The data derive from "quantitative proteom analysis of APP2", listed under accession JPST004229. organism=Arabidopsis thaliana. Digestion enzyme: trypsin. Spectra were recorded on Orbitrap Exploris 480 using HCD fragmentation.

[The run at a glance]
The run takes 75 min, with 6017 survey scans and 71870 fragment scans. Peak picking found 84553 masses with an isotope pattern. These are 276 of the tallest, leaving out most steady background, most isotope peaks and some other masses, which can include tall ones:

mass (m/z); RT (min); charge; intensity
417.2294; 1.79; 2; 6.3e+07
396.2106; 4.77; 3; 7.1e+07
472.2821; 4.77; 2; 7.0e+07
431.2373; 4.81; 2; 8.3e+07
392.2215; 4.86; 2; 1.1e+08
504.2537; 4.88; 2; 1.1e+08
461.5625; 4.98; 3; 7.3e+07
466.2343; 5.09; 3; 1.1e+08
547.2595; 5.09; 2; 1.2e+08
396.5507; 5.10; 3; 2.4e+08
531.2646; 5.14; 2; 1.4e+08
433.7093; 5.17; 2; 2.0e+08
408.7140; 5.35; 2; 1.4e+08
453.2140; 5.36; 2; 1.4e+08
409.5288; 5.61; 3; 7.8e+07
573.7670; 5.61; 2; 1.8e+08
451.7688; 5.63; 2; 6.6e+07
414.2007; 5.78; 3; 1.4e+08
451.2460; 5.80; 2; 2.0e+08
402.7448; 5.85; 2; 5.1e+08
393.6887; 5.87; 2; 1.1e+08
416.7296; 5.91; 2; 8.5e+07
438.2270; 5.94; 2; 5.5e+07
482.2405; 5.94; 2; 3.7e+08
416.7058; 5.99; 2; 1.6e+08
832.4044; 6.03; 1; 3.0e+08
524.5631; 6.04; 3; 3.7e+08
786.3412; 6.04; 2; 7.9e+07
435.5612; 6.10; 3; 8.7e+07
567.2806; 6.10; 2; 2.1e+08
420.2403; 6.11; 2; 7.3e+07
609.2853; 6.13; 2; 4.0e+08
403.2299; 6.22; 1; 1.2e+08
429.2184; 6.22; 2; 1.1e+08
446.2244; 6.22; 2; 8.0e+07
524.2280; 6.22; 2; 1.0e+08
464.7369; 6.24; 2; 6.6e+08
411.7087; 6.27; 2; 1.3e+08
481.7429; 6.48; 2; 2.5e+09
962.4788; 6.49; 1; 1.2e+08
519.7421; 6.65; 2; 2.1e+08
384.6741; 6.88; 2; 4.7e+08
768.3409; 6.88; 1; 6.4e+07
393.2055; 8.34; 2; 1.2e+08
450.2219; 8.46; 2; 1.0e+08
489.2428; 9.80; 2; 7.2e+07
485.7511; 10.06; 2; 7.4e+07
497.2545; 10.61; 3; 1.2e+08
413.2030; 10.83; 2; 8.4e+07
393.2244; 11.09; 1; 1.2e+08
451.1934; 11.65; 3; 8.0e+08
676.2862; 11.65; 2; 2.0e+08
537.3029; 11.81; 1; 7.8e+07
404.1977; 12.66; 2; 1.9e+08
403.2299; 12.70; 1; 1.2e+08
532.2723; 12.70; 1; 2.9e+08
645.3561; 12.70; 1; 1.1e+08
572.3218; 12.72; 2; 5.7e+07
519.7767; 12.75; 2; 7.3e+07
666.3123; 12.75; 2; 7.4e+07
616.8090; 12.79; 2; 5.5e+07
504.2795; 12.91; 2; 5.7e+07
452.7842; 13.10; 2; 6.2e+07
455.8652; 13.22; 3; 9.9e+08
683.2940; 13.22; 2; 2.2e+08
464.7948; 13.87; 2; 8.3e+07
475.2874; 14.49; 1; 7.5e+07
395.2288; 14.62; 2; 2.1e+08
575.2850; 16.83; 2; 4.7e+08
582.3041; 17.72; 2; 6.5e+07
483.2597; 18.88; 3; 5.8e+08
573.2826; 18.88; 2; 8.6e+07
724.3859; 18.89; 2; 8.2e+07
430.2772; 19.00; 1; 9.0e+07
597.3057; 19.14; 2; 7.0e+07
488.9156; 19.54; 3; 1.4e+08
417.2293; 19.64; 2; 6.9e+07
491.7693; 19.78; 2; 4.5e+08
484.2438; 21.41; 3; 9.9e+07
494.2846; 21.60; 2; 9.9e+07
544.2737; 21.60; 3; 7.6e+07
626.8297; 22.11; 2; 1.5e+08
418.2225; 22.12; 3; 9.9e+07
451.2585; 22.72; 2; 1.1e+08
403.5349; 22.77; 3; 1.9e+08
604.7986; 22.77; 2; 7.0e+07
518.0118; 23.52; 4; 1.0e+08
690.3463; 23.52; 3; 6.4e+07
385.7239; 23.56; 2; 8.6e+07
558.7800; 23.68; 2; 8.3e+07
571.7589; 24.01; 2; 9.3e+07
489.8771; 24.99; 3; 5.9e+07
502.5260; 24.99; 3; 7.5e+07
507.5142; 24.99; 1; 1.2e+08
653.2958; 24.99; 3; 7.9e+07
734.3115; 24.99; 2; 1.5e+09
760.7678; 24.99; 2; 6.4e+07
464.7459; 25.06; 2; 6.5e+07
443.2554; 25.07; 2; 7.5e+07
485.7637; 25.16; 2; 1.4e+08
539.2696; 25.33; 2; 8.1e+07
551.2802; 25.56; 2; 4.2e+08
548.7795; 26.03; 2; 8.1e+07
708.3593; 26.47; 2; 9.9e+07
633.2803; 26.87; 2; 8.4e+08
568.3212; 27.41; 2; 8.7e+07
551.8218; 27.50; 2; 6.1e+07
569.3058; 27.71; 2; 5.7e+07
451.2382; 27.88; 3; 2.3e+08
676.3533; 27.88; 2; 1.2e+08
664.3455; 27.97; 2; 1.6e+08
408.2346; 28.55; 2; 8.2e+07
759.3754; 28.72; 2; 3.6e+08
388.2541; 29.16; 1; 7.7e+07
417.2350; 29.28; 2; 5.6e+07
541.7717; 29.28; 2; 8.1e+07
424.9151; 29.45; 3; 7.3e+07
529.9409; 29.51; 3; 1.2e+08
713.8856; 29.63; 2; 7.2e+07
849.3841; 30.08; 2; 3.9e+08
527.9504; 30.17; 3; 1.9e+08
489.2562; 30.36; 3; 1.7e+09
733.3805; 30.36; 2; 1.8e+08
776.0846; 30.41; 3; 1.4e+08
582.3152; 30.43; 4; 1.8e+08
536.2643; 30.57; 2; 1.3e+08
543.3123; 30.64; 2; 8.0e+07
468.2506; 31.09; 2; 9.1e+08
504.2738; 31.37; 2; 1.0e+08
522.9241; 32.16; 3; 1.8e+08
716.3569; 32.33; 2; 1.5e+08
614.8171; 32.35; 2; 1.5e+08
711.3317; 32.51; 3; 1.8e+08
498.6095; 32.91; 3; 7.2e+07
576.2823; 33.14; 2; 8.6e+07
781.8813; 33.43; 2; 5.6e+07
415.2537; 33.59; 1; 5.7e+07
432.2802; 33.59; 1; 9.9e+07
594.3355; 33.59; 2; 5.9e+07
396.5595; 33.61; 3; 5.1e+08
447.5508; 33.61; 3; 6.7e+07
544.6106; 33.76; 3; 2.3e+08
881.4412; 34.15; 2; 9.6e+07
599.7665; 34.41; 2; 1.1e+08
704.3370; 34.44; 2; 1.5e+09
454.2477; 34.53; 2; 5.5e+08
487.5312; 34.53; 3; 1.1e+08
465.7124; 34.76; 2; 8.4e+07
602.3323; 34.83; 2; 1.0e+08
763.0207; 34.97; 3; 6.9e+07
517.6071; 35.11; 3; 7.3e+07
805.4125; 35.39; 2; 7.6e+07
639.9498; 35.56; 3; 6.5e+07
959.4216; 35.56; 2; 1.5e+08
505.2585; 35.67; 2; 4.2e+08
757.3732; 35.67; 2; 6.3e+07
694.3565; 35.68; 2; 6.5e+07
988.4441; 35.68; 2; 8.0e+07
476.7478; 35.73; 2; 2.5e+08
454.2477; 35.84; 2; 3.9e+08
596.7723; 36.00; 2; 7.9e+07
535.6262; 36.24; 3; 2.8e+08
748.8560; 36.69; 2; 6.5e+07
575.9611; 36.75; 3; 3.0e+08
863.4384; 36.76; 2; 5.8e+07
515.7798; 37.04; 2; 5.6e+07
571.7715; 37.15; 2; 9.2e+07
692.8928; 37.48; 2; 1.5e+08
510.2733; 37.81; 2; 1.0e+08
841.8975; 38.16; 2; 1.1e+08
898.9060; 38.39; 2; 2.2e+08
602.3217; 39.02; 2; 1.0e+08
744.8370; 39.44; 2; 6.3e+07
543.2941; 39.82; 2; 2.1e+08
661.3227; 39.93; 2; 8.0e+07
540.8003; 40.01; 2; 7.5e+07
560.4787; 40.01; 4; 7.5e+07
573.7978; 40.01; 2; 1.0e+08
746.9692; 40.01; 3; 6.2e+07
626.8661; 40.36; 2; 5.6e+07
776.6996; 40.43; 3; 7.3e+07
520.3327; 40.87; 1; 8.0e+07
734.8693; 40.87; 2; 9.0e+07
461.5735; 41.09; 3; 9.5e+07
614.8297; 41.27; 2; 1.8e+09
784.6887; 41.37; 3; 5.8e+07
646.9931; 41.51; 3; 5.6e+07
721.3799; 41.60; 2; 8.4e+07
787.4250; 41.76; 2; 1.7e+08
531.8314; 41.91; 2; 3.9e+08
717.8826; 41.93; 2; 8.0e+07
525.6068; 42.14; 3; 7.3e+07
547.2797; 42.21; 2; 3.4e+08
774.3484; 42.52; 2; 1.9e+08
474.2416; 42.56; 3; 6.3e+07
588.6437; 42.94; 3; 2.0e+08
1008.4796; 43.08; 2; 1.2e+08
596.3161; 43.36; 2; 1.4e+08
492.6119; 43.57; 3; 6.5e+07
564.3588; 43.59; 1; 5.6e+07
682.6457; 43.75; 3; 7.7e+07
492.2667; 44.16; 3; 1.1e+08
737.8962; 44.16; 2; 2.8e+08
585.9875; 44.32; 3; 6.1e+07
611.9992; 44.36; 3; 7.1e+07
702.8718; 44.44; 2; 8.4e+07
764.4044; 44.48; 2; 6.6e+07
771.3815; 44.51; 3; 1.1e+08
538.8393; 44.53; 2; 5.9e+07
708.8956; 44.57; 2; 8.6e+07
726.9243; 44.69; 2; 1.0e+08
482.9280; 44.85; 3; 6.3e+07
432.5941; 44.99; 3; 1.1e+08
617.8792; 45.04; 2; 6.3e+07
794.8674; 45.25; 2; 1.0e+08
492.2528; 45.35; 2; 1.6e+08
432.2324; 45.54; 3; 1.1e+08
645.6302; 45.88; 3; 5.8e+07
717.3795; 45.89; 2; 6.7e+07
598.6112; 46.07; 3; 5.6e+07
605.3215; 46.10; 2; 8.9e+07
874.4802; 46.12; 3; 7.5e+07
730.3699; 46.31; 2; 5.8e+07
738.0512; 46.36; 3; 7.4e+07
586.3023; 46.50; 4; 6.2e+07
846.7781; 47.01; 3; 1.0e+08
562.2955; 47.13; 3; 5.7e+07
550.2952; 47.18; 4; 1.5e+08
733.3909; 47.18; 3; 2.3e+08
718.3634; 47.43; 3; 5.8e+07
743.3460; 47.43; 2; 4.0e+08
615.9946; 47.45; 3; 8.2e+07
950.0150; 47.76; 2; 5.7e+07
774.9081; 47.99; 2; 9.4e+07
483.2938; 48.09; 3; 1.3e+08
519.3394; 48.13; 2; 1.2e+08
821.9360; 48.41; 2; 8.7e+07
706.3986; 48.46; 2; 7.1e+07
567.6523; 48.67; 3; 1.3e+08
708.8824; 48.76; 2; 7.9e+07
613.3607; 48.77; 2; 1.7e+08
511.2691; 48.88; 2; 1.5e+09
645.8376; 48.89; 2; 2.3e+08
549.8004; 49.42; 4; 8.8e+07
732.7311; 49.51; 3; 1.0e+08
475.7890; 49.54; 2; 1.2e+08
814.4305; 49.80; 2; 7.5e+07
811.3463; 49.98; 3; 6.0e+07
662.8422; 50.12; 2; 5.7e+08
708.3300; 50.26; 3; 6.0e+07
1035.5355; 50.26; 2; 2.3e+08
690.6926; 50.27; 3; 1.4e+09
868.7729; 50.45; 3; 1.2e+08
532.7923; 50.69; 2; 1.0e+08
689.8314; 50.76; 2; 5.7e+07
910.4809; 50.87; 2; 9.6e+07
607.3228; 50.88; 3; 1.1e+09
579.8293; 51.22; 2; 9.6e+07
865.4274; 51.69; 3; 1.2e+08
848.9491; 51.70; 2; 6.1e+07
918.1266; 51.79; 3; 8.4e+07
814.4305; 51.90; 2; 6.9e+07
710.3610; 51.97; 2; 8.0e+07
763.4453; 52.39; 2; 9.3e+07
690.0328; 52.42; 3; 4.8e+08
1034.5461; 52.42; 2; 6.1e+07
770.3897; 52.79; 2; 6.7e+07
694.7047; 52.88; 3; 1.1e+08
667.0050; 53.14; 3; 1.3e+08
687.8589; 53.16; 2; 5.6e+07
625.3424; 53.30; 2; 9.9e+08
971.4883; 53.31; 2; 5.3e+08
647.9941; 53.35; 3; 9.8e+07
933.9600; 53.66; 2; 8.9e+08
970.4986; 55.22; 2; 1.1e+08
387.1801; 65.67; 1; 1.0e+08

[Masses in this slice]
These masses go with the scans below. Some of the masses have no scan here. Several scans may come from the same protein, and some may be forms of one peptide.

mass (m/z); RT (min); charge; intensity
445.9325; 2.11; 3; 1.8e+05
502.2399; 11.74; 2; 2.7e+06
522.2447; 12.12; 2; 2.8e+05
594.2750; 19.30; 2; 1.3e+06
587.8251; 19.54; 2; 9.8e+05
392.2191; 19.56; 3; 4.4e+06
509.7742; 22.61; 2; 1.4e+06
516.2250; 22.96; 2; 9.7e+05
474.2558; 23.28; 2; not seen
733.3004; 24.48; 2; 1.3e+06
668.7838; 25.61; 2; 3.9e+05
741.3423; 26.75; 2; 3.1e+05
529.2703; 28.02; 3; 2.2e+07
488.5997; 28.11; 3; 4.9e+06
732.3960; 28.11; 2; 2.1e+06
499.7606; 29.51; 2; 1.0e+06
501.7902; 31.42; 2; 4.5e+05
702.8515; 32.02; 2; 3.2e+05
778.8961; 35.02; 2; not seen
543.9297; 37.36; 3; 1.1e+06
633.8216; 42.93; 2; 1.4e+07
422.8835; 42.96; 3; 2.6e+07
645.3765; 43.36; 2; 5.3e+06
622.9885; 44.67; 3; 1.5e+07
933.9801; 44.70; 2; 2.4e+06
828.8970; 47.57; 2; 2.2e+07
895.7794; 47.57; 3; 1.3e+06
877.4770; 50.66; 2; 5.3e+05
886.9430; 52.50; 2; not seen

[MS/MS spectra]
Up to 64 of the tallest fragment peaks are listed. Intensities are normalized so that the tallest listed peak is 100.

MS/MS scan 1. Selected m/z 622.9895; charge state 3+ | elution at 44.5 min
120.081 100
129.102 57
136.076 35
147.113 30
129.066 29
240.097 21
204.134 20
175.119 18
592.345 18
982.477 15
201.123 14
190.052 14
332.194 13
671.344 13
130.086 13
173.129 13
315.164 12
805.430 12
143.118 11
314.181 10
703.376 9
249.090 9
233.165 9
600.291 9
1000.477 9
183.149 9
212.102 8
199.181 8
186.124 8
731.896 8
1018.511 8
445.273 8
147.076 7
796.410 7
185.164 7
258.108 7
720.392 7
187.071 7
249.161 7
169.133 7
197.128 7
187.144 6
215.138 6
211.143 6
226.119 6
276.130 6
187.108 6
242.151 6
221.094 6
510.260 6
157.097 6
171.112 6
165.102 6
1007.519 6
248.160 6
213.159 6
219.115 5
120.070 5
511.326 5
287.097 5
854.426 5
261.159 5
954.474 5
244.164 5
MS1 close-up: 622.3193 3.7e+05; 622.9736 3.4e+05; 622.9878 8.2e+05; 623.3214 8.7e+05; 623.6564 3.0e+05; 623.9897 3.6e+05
Ion assignments:
120.081	F immonium
129.102	y1-H2O
130.086	y1-NH3
147.113	y1
157.097	internal VG
169.133	internal PV-CO
186.124	y2-H2O
187.071	internal GE
187.108	y2-NH3
197.128	internal PV
204.134	y2
233.165	internal FI-CO
240.097	b2-H2O
242.151	internal IQ
258.108	b2
261.159	internal FI
314.181	y3-H2O
315.164	y3-NH3
332.194	y3
445.273	y4
592.345	y5
600.291	b5-H2O
703.376	y12++
720.392	y6
731.896	y13++
796.410	b7-H2O
805.430	y14++
854.426	b8-NH3
982.477	b9-H2O
1000.477	b9
Suggested sequence: EQFGRPVGEFQFIQGK (99%)
From: Isovaleryl-CoA dehydrogenase, mitochondrial (IVD, Q9SWG0)

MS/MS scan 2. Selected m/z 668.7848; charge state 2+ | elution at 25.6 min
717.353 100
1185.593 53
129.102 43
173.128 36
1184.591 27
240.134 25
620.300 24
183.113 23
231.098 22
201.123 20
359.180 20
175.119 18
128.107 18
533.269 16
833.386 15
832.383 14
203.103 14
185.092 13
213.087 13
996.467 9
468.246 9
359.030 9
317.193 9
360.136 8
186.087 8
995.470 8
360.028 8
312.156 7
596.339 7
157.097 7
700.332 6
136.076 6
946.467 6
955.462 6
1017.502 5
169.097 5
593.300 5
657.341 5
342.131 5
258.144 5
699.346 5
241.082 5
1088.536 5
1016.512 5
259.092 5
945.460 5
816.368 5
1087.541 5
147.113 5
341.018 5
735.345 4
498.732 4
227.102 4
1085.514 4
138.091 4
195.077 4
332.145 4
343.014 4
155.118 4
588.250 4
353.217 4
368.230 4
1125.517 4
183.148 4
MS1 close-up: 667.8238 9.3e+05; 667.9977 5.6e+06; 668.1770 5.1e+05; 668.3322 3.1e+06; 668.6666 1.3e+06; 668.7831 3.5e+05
Ion assignments: no assignments
Suggested sequence: no peptide assigned

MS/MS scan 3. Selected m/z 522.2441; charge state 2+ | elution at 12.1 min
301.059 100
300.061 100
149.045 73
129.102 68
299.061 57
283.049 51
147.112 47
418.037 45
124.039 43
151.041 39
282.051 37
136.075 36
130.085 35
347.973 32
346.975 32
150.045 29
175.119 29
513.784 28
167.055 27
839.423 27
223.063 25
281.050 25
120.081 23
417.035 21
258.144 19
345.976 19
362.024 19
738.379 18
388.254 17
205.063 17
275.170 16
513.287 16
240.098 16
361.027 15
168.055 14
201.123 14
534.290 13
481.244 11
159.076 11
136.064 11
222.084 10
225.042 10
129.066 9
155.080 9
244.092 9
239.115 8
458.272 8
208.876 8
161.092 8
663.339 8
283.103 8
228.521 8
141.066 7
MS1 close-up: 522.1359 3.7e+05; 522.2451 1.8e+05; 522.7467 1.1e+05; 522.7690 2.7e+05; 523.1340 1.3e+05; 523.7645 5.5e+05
Ion assignments:
120.081	F immonium
129.102	y1-H2O
130.085	y1-NH3
141.066	b2-CH4SO
147.112	y1
205.063	b2
258.144	y2-NH3
275.170	y2
534.290	y5
663.339	y6-H2O
738.379	y7
839.423	y8
Suggested sequence: GM[Oxidation]TGFSTAQK (99%)
From: Isovaleryl-CoA dehydrogenase, mitochondrial (IVD, Q9SWG0)

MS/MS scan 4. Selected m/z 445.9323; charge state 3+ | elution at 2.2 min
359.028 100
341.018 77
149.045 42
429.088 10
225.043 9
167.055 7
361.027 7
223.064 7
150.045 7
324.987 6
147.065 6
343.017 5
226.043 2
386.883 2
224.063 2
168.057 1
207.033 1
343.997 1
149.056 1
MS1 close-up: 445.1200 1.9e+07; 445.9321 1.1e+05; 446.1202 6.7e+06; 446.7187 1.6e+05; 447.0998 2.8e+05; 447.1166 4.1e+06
Ion assignments: no assignments
Suggested sequence: not identified

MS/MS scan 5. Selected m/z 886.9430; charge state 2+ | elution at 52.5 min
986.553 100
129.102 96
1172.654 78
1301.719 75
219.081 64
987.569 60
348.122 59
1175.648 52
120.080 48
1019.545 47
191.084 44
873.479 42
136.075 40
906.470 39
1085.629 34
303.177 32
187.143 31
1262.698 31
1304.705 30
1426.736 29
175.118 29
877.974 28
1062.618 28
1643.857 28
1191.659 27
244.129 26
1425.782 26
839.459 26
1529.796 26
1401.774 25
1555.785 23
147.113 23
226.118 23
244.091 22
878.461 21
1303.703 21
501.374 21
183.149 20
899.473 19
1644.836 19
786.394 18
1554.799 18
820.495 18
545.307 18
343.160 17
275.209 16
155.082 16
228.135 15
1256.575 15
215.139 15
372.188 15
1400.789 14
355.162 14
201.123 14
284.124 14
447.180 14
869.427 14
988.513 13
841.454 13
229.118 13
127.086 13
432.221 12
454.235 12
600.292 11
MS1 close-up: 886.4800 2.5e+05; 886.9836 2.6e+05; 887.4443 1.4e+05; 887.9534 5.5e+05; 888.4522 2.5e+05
Ion assignments:
129.102	y1-H2O
136.075	Y immonium
147.113	y1
155.082	b2-CH4SO
191.084	a2
219.081	b2
275.209	y2
284.124	b3-CH4SO
348.122	b3
501.374	y4
820.495	y6
1062.618	y8
1191.659	y9
1262.698	y10
1425.782	y11
1554.799	y12
Suggested sequence: M[Oxidation]AEYAEELW[Trp->Kynurenin]ELLKK (90%)
From: Ferredoxin--NADP reductase, leaf isozyme 1, chloroplastic (LFNR1, Q9FKW6)

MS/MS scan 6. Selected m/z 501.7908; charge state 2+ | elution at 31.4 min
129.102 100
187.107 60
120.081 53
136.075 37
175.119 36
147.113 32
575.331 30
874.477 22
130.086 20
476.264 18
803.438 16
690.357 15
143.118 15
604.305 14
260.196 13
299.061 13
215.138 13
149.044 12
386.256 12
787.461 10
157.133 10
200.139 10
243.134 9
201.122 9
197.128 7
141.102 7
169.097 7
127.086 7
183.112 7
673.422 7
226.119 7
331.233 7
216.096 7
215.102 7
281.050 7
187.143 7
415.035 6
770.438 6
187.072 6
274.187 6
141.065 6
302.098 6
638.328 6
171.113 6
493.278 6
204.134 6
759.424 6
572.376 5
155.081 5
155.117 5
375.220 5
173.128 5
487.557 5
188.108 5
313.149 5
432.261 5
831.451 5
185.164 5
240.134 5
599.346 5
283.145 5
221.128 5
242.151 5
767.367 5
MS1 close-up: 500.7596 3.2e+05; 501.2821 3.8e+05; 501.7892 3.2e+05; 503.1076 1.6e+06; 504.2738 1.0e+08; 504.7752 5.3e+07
Ion assignments:
120.081	F immonium
175.119	y1
183.112	b2-NH3
200.139	b2
476.264	y4
493.278	prec-NH3++
575.331	y5
690.357	y6
803.438	y7
874.477	y8
Suggested sequence: KAIDVPFGR (99%)
From: Xyloglucan endotransglucosylase/hydrolase protein 4 (XTH4, Q39099)

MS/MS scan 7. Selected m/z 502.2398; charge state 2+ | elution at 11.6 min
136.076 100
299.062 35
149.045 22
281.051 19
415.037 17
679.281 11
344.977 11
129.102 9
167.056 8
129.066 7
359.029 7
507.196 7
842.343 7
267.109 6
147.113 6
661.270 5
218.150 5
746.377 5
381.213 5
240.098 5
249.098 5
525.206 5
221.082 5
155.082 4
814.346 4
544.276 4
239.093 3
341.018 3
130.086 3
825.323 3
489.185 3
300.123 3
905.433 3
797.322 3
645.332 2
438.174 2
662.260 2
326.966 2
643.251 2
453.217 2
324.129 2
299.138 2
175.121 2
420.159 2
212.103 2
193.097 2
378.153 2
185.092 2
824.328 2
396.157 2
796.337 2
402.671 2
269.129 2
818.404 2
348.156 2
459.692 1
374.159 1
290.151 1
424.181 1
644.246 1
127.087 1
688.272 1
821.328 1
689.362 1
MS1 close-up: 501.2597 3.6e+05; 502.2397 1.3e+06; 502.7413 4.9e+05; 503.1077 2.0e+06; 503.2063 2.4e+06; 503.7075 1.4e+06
Ion assignments:
129.102	y1-H2O
130.086	y1-NH3
136.076	Y immonium
147.113	y1
218.150	y2
240.098	b2-H2O
381.213	y3
544.276	y4
746.377	y6
Suggested sequence: EQTTYYAK (99%)
From: Probable mitochondrial-processing peptidase subunit beta, mitochondrial (MPPbeta, Q42290)

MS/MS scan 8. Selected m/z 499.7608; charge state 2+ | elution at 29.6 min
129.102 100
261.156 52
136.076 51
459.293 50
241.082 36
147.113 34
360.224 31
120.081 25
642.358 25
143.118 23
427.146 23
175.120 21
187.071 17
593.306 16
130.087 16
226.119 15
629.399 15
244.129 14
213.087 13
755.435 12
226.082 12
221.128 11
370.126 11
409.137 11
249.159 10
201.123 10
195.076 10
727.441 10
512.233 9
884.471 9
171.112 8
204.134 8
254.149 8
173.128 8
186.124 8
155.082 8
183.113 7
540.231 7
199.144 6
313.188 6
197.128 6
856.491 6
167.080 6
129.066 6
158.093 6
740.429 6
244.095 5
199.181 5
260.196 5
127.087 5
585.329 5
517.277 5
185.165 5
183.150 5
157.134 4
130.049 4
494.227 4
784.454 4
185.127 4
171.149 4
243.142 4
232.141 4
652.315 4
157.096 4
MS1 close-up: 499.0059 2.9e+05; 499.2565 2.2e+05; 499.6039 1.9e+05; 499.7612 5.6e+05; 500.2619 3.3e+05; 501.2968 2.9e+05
Ion assignments:
129.102	y1-H2O
130.087	y1-NH3
147.113	y1
213.087	a2
241.082	b2
244.129	y2-NH3
261.156	y2
313.188	internal VVN
360.224	y3
370.126	b3
409.137	b4-H2O
427.146	b4
459.293	y4
512.233	a5
540.231	b5
629.399	y6
740.429	y7-H2O
Suggested sequence: [Gln->pyro-Glu]-QEEGIVVNK (99%)
From: Ferredoxin--NADP reductase, leaf isozyme 1, chloroplastic (LFNR1, Q9FKW6)

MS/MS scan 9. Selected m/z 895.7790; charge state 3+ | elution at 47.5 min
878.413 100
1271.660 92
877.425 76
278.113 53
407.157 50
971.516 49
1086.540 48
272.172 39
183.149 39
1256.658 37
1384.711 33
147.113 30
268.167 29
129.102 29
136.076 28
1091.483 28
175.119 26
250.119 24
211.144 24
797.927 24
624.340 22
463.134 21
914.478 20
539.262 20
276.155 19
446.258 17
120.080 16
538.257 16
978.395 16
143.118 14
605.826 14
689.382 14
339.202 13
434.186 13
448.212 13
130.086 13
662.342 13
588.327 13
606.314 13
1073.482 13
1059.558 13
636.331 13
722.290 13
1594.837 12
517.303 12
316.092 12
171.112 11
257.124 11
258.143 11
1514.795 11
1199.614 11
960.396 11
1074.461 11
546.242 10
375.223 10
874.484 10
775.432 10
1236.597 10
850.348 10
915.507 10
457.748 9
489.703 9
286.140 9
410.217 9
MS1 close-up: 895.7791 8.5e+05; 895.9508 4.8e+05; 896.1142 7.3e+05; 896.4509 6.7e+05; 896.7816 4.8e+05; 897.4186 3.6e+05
Ion assignments:
129.102	y1-H2O
130.086	y1-NH3
147.113	y1
258.143	y2-H2O
268.167	internal PLG
276.155	y2
286.140	internal GLD
316.092	b3-H2O
339.202	internal QLP
375.223	y3
446.258	y4
457.748	y9++
463.134	b4-H2O
517.303	y5
588.327	y6
689.382	y7
722.290	b6
797.927	y17++
850.348	b7
914.478	y9
960.396	b8-H2O
971.516	y10
978.395	b8
1073.482	b9-H2O
1074.461	b9-NH3
1086.540	y11
1091.483	b9
1199.614	y12
1256.658	y13
1384.711	y15
1594.837	y17
Suggested sequence: EGM[Oxidation]M[Oxidation]LQQQLPLGAGLDGPQTAAAVEK (99%)
From: Importin subunit alpha-4 (IMPA4, O80480)

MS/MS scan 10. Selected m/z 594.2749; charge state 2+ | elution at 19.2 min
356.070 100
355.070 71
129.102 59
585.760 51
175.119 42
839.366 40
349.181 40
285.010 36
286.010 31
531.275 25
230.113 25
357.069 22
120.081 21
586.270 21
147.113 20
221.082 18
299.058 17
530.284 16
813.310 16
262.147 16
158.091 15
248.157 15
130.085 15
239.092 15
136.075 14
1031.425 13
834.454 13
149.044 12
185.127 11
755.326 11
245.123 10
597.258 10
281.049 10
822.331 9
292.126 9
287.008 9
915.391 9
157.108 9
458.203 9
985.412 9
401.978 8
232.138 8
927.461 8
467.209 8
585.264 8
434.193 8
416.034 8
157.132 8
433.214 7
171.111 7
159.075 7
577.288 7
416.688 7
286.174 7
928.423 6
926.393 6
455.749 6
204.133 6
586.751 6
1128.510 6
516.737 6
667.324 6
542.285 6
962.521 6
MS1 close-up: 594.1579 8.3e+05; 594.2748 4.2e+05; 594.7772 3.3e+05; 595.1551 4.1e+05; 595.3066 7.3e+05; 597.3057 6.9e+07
Ion assignments:
120.081	F immonium
157.108	y1-H2O
158.091	y1-NH3
175.119	y1
245.123	y2-NH3
262.147	y2
292.126	internal SFG
349.181	y3
433.214	b3
585.264	prec-H2O++
585.760	prec-NH3++
667.324	b5
755.326	y7
822.331	b7-NH3
839.366	b7
926.393	b8
1031.425	y9
Suggested sequence: RFESFGDSSR (99%)
From: Proteasome subunit alpha type-1-A (PAF1, P34066)

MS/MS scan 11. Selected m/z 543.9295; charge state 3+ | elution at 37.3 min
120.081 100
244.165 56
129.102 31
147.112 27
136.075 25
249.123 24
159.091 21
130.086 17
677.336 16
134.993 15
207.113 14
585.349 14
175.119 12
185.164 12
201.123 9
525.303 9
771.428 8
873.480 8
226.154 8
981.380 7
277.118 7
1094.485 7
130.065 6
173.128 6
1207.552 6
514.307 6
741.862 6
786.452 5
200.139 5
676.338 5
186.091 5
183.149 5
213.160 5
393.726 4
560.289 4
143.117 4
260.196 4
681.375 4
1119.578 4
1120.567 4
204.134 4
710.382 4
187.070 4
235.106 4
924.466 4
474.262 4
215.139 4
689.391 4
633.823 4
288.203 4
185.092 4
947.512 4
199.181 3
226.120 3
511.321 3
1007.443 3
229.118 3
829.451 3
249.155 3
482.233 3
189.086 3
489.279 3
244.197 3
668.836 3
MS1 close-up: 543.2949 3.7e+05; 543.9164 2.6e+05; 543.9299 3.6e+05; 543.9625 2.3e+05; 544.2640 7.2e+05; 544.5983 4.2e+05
Ion assignments:
120.081	F immonium
129.102	y1-H2O
130.086	y1-NH3
147.112	y1
249.123	a2
260.196	y2
277.118	b2
474.262	y8++
560.289	y10++
633.823	y11++
677.336	y12++
741.862	y13++
947.512	y8
1119.578	y10
Suggested sequence: FESFGDSSREDLIK (99%)
From: Proteasome subunit alpha type-1-A (PAF1, P34066)
Looks chimeric with: EDVRPIFWANRPK [z=3] - y2 244.165, y4 514.307, y5 585.349, b6 710.382, y6 771.428

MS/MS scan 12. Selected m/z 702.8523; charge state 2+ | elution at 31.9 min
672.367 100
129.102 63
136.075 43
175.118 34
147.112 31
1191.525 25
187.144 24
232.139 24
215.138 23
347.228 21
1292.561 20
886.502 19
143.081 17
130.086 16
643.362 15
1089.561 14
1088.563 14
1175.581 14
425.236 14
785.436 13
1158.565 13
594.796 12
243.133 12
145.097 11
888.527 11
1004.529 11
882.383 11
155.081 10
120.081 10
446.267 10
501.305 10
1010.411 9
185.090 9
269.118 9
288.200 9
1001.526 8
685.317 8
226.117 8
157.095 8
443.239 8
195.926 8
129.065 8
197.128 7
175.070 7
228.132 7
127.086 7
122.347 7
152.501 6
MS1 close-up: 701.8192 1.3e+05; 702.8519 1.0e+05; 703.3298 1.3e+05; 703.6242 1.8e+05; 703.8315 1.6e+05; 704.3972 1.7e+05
Ion assignments:
143.081	b2
175.118	y1
446.267	y4
672.367	y6
785.436	y7
886.502	y8
1001.526	y9
1088.563	y10
1089.561	y10 13C
1158.565	y11-NH3
1175.581	y11
Suggested sequence: AASSSDTLPEGLTR (99%)
From: Ubiquitin-like modifier-activating enzyme 5 (At1g05350, O23034)

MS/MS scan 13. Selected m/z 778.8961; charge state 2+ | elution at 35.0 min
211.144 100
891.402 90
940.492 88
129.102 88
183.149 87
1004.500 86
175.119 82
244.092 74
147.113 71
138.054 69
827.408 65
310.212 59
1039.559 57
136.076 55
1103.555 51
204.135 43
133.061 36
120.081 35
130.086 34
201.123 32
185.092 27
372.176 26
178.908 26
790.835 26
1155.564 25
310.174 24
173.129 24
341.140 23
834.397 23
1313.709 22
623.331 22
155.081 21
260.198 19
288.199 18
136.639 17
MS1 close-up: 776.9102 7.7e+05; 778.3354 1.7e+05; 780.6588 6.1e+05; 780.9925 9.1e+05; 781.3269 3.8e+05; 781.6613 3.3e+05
Ion assignments:
175.119	y1
244.092	b2
310.212	internal PIV
341.140	b3
827.408	y8-CH4SO
834.397	y7
891.402	y8
940.492	y9-CH4SO
1004.500	y9
1039.559	y10-CH4SO
1103.555	y10
1313.709	y12
Suggested sequence: DQPIVLGNM[Oxidation]VNNAR (99%)
From: Protein CELLULOSE SYNTHASE INTERACTIVE 1 (CSI1, F4IIM1)

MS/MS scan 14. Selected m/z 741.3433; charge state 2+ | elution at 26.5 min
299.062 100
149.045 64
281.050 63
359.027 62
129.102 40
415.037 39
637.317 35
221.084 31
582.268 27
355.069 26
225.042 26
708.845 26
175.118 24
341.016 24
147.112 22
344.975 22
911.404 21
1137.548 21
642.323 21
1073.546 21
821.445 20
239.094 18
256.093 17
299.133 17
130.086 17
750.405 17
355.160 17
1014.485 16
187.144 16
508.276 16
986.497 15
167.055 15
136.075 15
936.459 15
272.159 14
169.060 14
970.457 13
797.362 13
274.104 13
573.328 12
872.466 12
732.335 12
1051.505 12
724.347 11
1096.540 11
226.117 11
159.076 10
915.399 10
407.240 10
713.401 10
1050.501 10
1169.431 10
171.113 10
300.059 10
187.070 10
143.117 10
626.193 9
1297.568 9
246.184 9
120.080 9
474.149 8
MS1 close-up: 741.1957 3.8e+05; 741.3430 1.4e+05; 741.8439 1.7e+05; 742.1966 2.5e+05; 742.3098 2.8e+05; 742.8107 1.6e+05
Ion assignments:
129.102	y1-H2O
130.086	y1-NH3
147.112	y1
159.076	a2
169.060	b2-H2O
187.070	b2
256.093	b3-H2O
274.104	b3
407.240	y3
508.276	y4
637.317	y5
732.335	prec-H2O++
750.405	y6
821.445	y7
872.466	y8-CH4SO
936.459	y8
1050.501	y9
1051.505	y9 13C
1073.546	y10-CH4SO
1137.548	y10
Suggested sequence: EGSASNDAIETM[Oxidation]IK (99%)
From: Protein CELLULOSE SYNTHASE INTERACTIVE 1 (CSI1, F4IIM1)

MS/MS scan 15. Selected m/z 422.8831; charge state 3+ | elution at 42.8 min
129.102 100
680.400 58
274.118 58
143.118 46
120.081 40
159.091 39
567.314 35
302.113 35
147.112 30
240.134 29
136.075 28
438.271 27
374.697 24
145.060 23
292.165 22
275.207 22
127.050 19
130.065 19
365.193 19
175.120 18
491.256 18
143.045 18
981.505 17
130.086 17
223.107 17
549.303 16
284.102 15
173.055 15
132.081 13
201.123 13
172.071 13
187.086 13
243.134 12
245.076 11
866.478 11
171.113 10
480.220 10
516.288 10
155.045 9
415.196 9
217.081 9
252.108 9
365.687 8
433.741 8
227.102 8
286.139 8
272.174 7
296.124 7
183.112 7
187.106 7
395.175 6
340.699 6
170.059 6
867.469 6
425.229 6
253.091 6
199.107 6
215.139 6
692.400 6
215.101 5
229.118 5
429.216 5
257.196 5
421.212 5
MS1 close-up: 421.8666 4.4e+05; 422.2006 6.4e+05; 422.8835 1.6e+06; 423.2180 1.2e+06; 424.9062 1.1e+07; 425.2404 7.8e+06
Ion assignments:
129.102	y1-H2O
130.086	y1-NH3
136.075	Y immonium
145.060	a2
147.112	y1
155.045	b2-H2O
159.091	W immonium
173.055	b2
257.196	y2-H2O
275.207	y2
286.139	b3
340.699	y5++
415.196	internal IDW
425.229	y6-NH3++
429.216	internal WLE
433.741	y6++
438.271	y3
491.256	y7++
549.303	y4-H2O
567.314	y4
680.400	y5
866.478	y6
981.505	y7
Suggested sequence: DGIDWLEYKK (99%)
From: Ferredoxin--NADP reductase, leaf isozyme 1, chloroplastic (LFNR1, Q9FKW6)

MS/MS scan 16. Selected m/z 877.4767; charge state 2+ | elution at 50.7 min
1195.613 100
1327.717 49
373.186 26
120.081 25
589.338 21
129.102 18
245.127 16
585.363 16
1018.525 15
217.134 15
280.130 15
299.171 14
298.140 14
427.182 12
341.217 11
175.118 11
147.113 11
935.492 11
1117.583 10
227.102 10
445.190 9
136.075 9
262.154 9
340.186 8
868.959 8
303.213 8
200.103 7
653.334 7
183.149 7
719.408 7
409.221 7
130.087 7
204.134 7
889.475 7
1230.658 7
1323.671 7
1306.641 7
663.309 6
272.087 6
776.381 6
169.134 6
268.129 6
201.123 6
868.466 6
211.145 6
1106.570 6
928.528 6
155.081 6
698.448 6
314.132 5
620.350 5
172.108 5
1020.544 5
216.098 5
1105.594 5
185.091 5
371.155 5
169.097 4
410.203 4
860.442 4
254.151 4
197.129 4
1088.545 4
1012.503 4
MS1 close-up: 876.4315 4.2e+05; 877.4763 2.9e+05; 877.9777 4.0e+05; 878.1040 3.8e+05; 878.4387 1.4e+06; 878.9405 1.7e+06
Ion assignments:
172.108	a2
175.118	y1
200.103	b2
299.171	b3
341.217	internal ILN
373.186	y3-H2O
409.221	b4-H2O
410.203	b4-NH3
620.350	b6-NH3
663.309	y6
719.408	b7-NH3
776.381	y7
868.466	prec-H2O++
868.959	prec-NH3++
889.475	y8
1018.525	y9
1117.583	y10
1230.658	y11
1327.717	y12
Suggested sequence: QAVQPLVEILNTGSER (99%)
From: Protein CELLULOSE SYNTHASE INTERACTIVE 1 (CSI1, F4IIM1)

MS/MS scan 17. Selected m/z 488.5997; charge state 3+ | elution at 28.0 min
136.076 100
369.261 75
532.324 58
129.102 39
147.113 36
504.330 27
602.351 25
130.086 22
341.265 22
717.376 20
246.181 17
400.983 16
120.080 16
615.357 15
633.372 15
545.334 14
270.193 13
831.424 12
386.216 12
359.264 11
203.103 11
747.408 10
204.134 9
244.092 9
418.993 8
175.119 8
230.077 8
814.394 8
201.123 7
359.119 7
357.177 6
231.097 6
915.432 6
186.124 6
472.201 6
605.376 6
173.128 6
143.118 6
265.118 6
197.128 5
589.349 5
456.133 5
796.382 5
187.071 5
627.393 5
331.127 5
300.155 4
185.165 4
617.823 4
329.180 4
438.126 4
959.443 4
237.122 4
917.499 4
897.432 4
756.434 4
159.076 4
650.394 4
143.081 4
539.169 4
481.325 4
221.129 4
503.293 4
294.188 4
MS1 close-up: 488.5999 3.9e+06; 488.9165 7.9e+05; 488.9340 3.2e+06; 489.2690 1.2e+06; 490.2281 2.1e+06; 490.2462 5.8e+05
Ion assignments:
129.102	y1-H2O
130.086	y1-NH3
136.076	Y immonium
147.113	y1
159.076	internal GE-CO
187.071	internal GE
230.077	internal ND
237.122	internal YT-CO
244.092	internal GGE
246.181	y2
265.118	internal YT
270.193	b2
300.155	internal GEI
331.127	internal TND
341.265	a3
357.177	internal GGEI
359.119	internal DGGE
359.264	y3
369.261	b3
504.330	a4
532.324	b4
545.334	y5
602.351	y6
605.376	a5
615.357	b5-H2O
633.372	b5
717.376	y7
747.408	b6
814.394	y8-NH3
831.424	y8
Suggested sequence: RLVYTNDGGEIVK (99%)
From: Ferredoxin--NADP reductase, leaf isozyme 1, chloroplastic (LFNR1, Q9FKW6)

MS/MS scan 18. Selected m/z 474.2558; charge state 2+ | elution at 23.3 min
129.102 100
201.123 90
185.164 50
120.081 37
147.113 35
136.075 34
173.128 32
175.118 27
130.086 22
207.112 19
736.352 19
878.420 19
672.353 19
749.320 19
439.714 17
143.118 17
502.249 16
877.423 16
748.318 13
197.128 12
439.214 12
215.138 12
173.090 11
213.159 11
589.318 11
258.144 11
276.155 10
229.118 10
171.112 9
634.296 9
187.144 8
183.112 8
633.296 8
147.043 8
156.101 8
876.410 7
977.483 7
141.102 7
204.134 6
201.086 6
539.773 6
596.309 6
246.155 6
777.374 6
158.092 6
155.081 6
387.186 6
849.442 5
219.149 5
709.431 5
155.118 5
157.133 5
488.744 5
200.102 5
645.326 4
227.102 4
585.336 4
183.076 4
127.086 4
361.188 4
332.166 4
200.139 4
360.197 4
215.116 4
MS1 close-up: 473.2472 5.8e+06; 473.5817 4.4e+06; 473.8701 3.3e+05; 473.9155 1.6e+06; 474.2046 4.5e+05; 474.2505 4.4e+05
Ion assignments:
129.102	y1-H2O
130.086	y1-NH3
147.113	y1
258.144	b2
276.155	y2
387.186	y3-H2O
672.353	b6
Suggested sequence: KELTAEEK (55%); or KTEALEEK (5%)
The evidence is split between these peptides.
From: RGG repeats nuclear RNA binding protein C (RGGC, Q9LVT8), if the peptide is right

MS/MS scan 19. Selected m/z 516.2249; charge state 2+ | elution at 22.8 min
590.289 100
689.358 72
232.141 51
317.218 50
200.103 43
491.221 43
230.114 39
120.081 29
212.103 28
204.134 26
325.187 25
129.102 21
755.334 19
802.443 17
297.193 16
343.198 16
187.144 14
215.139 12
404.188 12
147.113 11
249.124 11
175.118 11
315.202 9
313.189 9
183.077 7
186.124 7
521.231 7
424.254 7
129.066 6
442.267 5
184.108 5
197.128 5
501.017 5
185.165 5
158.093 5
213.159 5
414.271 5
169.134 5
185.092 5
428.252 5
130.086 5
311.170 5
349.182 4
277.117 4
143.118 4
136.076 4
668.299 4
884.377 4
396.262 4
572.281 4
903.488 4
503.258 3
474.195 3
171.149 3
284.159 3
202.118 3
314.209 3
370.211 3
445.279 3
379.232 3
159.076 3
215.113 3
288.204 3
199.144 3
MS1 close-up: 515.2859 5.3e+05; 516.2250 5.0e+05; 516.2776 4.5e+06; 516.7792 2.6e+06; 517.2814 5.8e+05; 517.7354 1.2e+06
Against scan 10, the neutral mass is about 156.10 Da lighter. The peaks in common include that scan's y1, y3 and y7. Moved by the same mass: scan 10's b3 to 277.117 (b2 here).
Ion assignments:
120.081	F immonium
158.093	y1-NH3
175.118	y1
249.124	a2
277.117	b2
349.182	y3
521.231	y5
668.299	y6
755.334	y7
884.377	y8
Suggested sequence: FESFGDSSR (90%)
From: Proteasome subunit alpha type-1-A (PAF1, P34066)

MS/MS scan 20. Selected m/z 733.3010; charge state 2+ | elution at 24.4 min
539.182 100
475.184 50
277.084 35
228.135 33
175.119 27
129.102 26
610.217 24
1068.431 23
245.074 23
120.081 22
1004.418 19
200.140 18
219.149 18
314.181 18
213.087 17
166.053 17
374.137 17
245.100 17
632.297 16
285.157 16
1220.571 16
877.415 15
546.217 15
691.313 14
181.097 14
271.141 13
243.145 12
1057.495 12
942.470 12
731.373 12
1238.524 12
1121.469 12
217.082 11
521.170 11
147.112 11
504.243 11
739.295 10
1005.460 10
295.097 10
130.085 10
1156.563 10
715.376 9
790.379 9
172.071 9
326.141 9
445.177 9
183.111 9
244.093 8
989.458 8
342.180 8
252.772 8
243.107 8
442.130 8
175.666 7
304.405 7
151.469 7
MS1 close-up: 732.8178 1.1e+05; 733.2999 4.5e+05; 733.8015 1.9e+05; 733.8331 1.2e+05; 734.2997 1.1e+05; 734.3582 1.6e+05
Ion assignments:
166.053	y1
172.071	b3
228.135	internal GVA
243.145	a4
244.093	internal AGD
271.141	b4
277.084	y2-H2O
285.157	internal GGVA
295.097	y2
314.181	a5
342.180	b5
374.137	internal PM[Oxidation]E
442.130	y3
445.177	internal APM[Oxidation]E
475.184	y4-CH4SO
521.170	y4-H2O
539.182	y4
610.217	y5
739.295	b9-H2O
Suggested sequence: GGGVAGDQDVAPM[Oxidation]EM[Oxidation] (99%)
From: Proteasome subunit alpha type-1-A (PAF1, P34066)

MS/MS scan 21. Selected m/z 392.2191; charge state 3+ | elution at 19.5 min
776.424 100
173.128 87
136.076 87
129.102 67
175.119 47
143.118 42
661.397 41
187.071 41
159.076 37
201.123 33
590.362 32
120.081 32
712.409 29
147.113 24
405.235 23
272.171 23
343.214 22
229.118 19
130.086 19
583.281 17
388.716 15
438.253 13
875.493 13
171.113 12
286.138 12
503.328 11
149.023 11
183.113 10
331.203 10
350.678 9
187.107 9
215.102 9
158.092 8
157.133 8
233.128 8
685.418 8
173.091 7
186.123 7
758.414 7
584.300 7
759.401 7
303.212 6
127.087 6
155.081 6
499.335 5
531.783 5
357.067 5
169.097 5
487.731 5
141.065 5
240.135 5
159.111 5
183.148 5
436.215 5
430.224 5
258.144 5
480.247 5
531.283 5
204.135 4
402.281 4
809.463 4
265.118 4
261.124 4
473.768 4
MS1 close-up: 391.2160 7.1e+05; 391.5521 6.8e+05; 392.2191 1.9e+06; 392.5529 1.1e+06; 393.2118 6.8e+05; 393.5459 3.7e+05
Ion assignments:
158.092	y1-NH3
175.119	y1
201.123	a2
229.118	b2
286.138	internal DAV
303.212	y2
331.203	y6++
388.716	y7++
402.281	y3
438.253	y8++
473.768	y9++
503.328	y4
531.283	y10++
531.783	y10++ 13C
590.362	y5
661.397	y6
758.414	y7-H2O
759.401	y7-NH3
776.424	y7
875.493	y8
Suggested sequence: IDAVDASTVKR (99%)
From: Probable mitochondrial-processing peptidase subunit beta, mitochondrial (MPPbeta, Q42290)

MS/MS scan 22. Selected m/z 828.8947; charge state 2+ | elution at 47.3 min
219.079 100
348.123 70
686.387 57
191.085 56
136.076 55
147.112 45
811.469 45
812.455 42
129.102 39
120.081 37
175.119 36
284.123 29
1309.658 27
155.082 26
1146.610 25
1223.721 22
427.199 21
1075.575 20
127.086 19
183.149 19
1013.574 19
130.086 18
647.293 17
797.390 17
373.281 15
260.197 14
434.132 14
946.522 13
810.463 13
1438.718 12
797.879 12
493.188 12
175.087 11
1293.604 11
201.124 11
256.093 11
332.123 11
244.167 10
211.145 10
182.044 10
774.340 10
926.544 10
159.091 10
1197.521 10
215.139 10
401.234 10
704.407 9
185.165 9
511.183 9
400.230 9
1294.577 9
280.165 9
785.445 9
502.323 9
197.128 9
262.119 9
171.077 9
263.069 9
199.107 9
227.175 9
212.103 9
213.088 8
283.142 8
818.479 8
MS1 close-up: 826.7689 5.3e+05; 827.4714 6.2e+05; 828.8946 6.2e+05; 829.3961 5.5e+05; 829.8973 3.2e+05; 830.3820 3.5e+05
Compared with scan 5, this peptide measures about 116.10 Da lighter. Shared peaks include that scan's b2, b3 and y1. Moved by the same mass: that scan's y6 to 704.407 (y5 here), y8 to 946.522 (y7 here), y9 to 1075.575 (y8 here), y10 to 1146.610 (y9 here), y11 to 1309.658 (y10 here).
Ion assignments:
129.102	y1-H2O
130.086	y1-NH3
136.076	Y immonium
147.112	y1
155.082	b2-CH4SO
159.091	W immonium
191.085	a2
219.079	b2
227.175	internal LL
260.197	y2
284.123	b3-CH4SO
332.123	internal W[Oxidation]E
348.123	b3
373.281	y3
502.323	y4
511.183	b4
686.387	y5-H2O
704.407	y5
946.522	y7
1075.575	y8
1146.610	y9
1309.658	y10
1438.718	y11
Suggested sequence: M[Oxidation]AEYAEELW[Oxidation]ELLK (90%)
From: Ferredoxin--NADP reductase, leaf isozyme 1, chloroplastic (LFNR1, Q9FKW6)

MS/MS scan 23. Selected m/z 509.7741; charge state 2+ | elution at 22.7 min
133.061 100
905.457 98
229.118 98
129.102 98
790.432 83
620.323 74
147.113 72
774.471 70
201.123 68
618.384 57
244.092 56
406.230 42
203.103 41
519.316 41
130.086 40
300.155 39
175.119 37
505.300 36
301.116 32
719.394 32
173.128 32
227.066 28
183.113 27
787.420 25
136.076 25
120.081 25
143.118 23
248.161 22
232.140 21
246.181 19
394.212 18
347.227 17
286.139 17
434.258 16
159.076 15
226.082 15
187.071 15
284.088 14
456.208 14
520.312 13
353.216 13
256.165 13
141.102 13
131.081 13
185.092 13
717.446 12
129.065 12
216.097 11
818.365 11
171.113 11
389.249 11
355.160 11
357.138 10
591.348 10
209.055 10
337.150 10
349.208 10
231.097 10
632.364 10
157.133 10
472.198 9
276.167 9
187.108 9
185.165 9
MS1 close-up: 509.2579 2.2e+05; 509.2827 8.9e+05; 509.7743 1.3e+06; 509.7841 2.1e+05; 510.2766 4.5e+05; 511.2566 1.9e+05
Compared with scan 21, the neutral mass is about 156.10 Da lighter. Shared peaks include scan 21's b2. Shifted by that mass: scan 21's y2 to 147.113 (y1 here), y3 to 246.181 (y2 here), y4 to 347.227 (y3 here), y5 to 434.258 (y4 here), y6 to 505.300 (y5 here).
Ion assignments:
129.102	y1-H2O
130.086	y1-NH3
147.113	y1
201.123	a2
229.118	b2
246.181	y2
286.139	internal DAV
300.155	b3
347.227	y3
434.258	y4
505.300	y5
620.323	y6
719.394	y7
790.432	y8
905.457	y9
Suggested sequence: IDAVDASTVK (99%)
From: Probable mitochondrial-processing peptidase subunit beta, mitochondrial (MPPbeta, Q42290)
Looks chimeric with: DQGVVLGTTK [z=2] - b2 244.092, y2 248.161, b3 301.116, y3 349.208, y4 406.230, y5 519.316, y6 618.384, y7 717.446, y8 774.471

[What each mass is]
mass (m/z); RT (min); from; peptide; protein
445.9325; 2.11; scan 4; unlabelled; -
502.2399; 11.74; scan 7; EQTTYYAK; MPPbeta
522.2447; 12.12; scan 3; GM[Oxidation]TGFSTAQK; IVD
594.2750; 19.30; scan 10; RFESFGDSSR; PAF1
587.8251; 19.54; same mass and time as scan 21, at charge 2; IDAVDASTVKR; MPPbeta
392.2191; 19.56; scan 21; IDAVDASTVKR; MPPbeta
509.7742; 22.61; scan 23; IDAVDASTVK; MPPbeta
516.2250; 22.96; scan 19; FESFGDSSR; PAF1
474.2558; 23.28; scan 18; KELTAEEK (uncertain); RGGC, if the peptide is right
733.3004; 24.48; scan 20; GGGVAGDQDVAPM[Oxidation]EM[Oxidation]; PAF1
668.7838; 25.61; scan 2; unlabelled; -
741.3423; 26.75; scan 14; EGSASNDAIETM[Oxidation]IK; CSI1
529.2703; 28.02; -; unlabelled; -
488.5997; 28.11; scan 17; RLVYTNDGGEIVK; LFNR1
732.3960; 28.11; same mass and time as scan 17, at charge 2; RLVYTNDGGEIVK; LFNR1
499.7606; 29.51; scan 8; [Gln->pyro-Glu]-QEEGIVVNK; LFNR1
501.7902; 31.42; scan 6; KAIDVPFGR; XTH4
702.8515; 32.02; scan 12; AASSSDTLPEGLTR; At1g05350
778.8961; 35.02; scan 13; DQPIVLGNM[Oxidation]VNNAR; CSI1
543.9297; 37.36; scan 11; FESFGDSSREDLIK; PAF1
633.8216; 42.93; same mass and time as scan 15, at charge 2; DGIDWLEYKK; LFNR1
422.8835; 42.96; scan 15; DGIDWLEYKK; LFNR1
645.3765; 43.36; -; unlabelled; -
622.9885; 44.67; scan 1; EQFGRPVGEFQFIQGK; IVD
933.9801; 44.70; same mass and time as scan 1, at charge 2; EQFGRPVGEFQFIQGK; IVD
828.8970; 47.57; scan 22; M[Oxidation]AEYAEELW[Oxidation]ELLK; LFNR1
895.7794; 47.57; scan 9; EGM[Oxidation]M[Oxidation]LQQQLPLGAGLDGPQTAAAVEK; IMPA4
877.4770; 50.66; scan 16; QAVQPLVEILNTGSER; CSI1
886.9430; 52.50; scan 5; M[Oxidation]AEYAEELW[Trp->Kynurenin]ELLKK; LFNR1

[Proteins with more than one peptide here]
- Scans 1 and 3: 2 peptides of Isovaleryl-CoA dehydrogenase, mitochondrial (IVD, Q9SWG0). These scans cover residues 217-226 and 297-312 of its 409 residues.
- Scans 5, 8, 15, 17 and 22: 5 peptides of Ferredoxin--NADP reductase, leaf isozyme 1, chloroplastic (LFNR1, Q9FKW6). These scans cover residues 69-77, 163-175, 297-310 and 338-347 of its 360 residues.
- Scans 7, 21 and 23: 3 peptides of Probable mitochondrial-processing peptidase subunit beta, mitochondrial (MPPbeta, Q42290). These scans cover residues 177-184 and 484-494 of its 531 residues.
- Scans 10, 11, 19 and 20: 4 peptides of Proteasome subunit alpha type-1-A (PAF1, P34066). These scans cover residues 175-189 and 264-278 of its 278 residues.
- Scans 13, 14 and 16: 3 peptides of Protein CELLULOSE SYNTHASE INTERACTIVE 1 (CSI1, F4IIM1). These scans cover residues 650-663, 908-921 and 1323-1338 of its 2150 residues.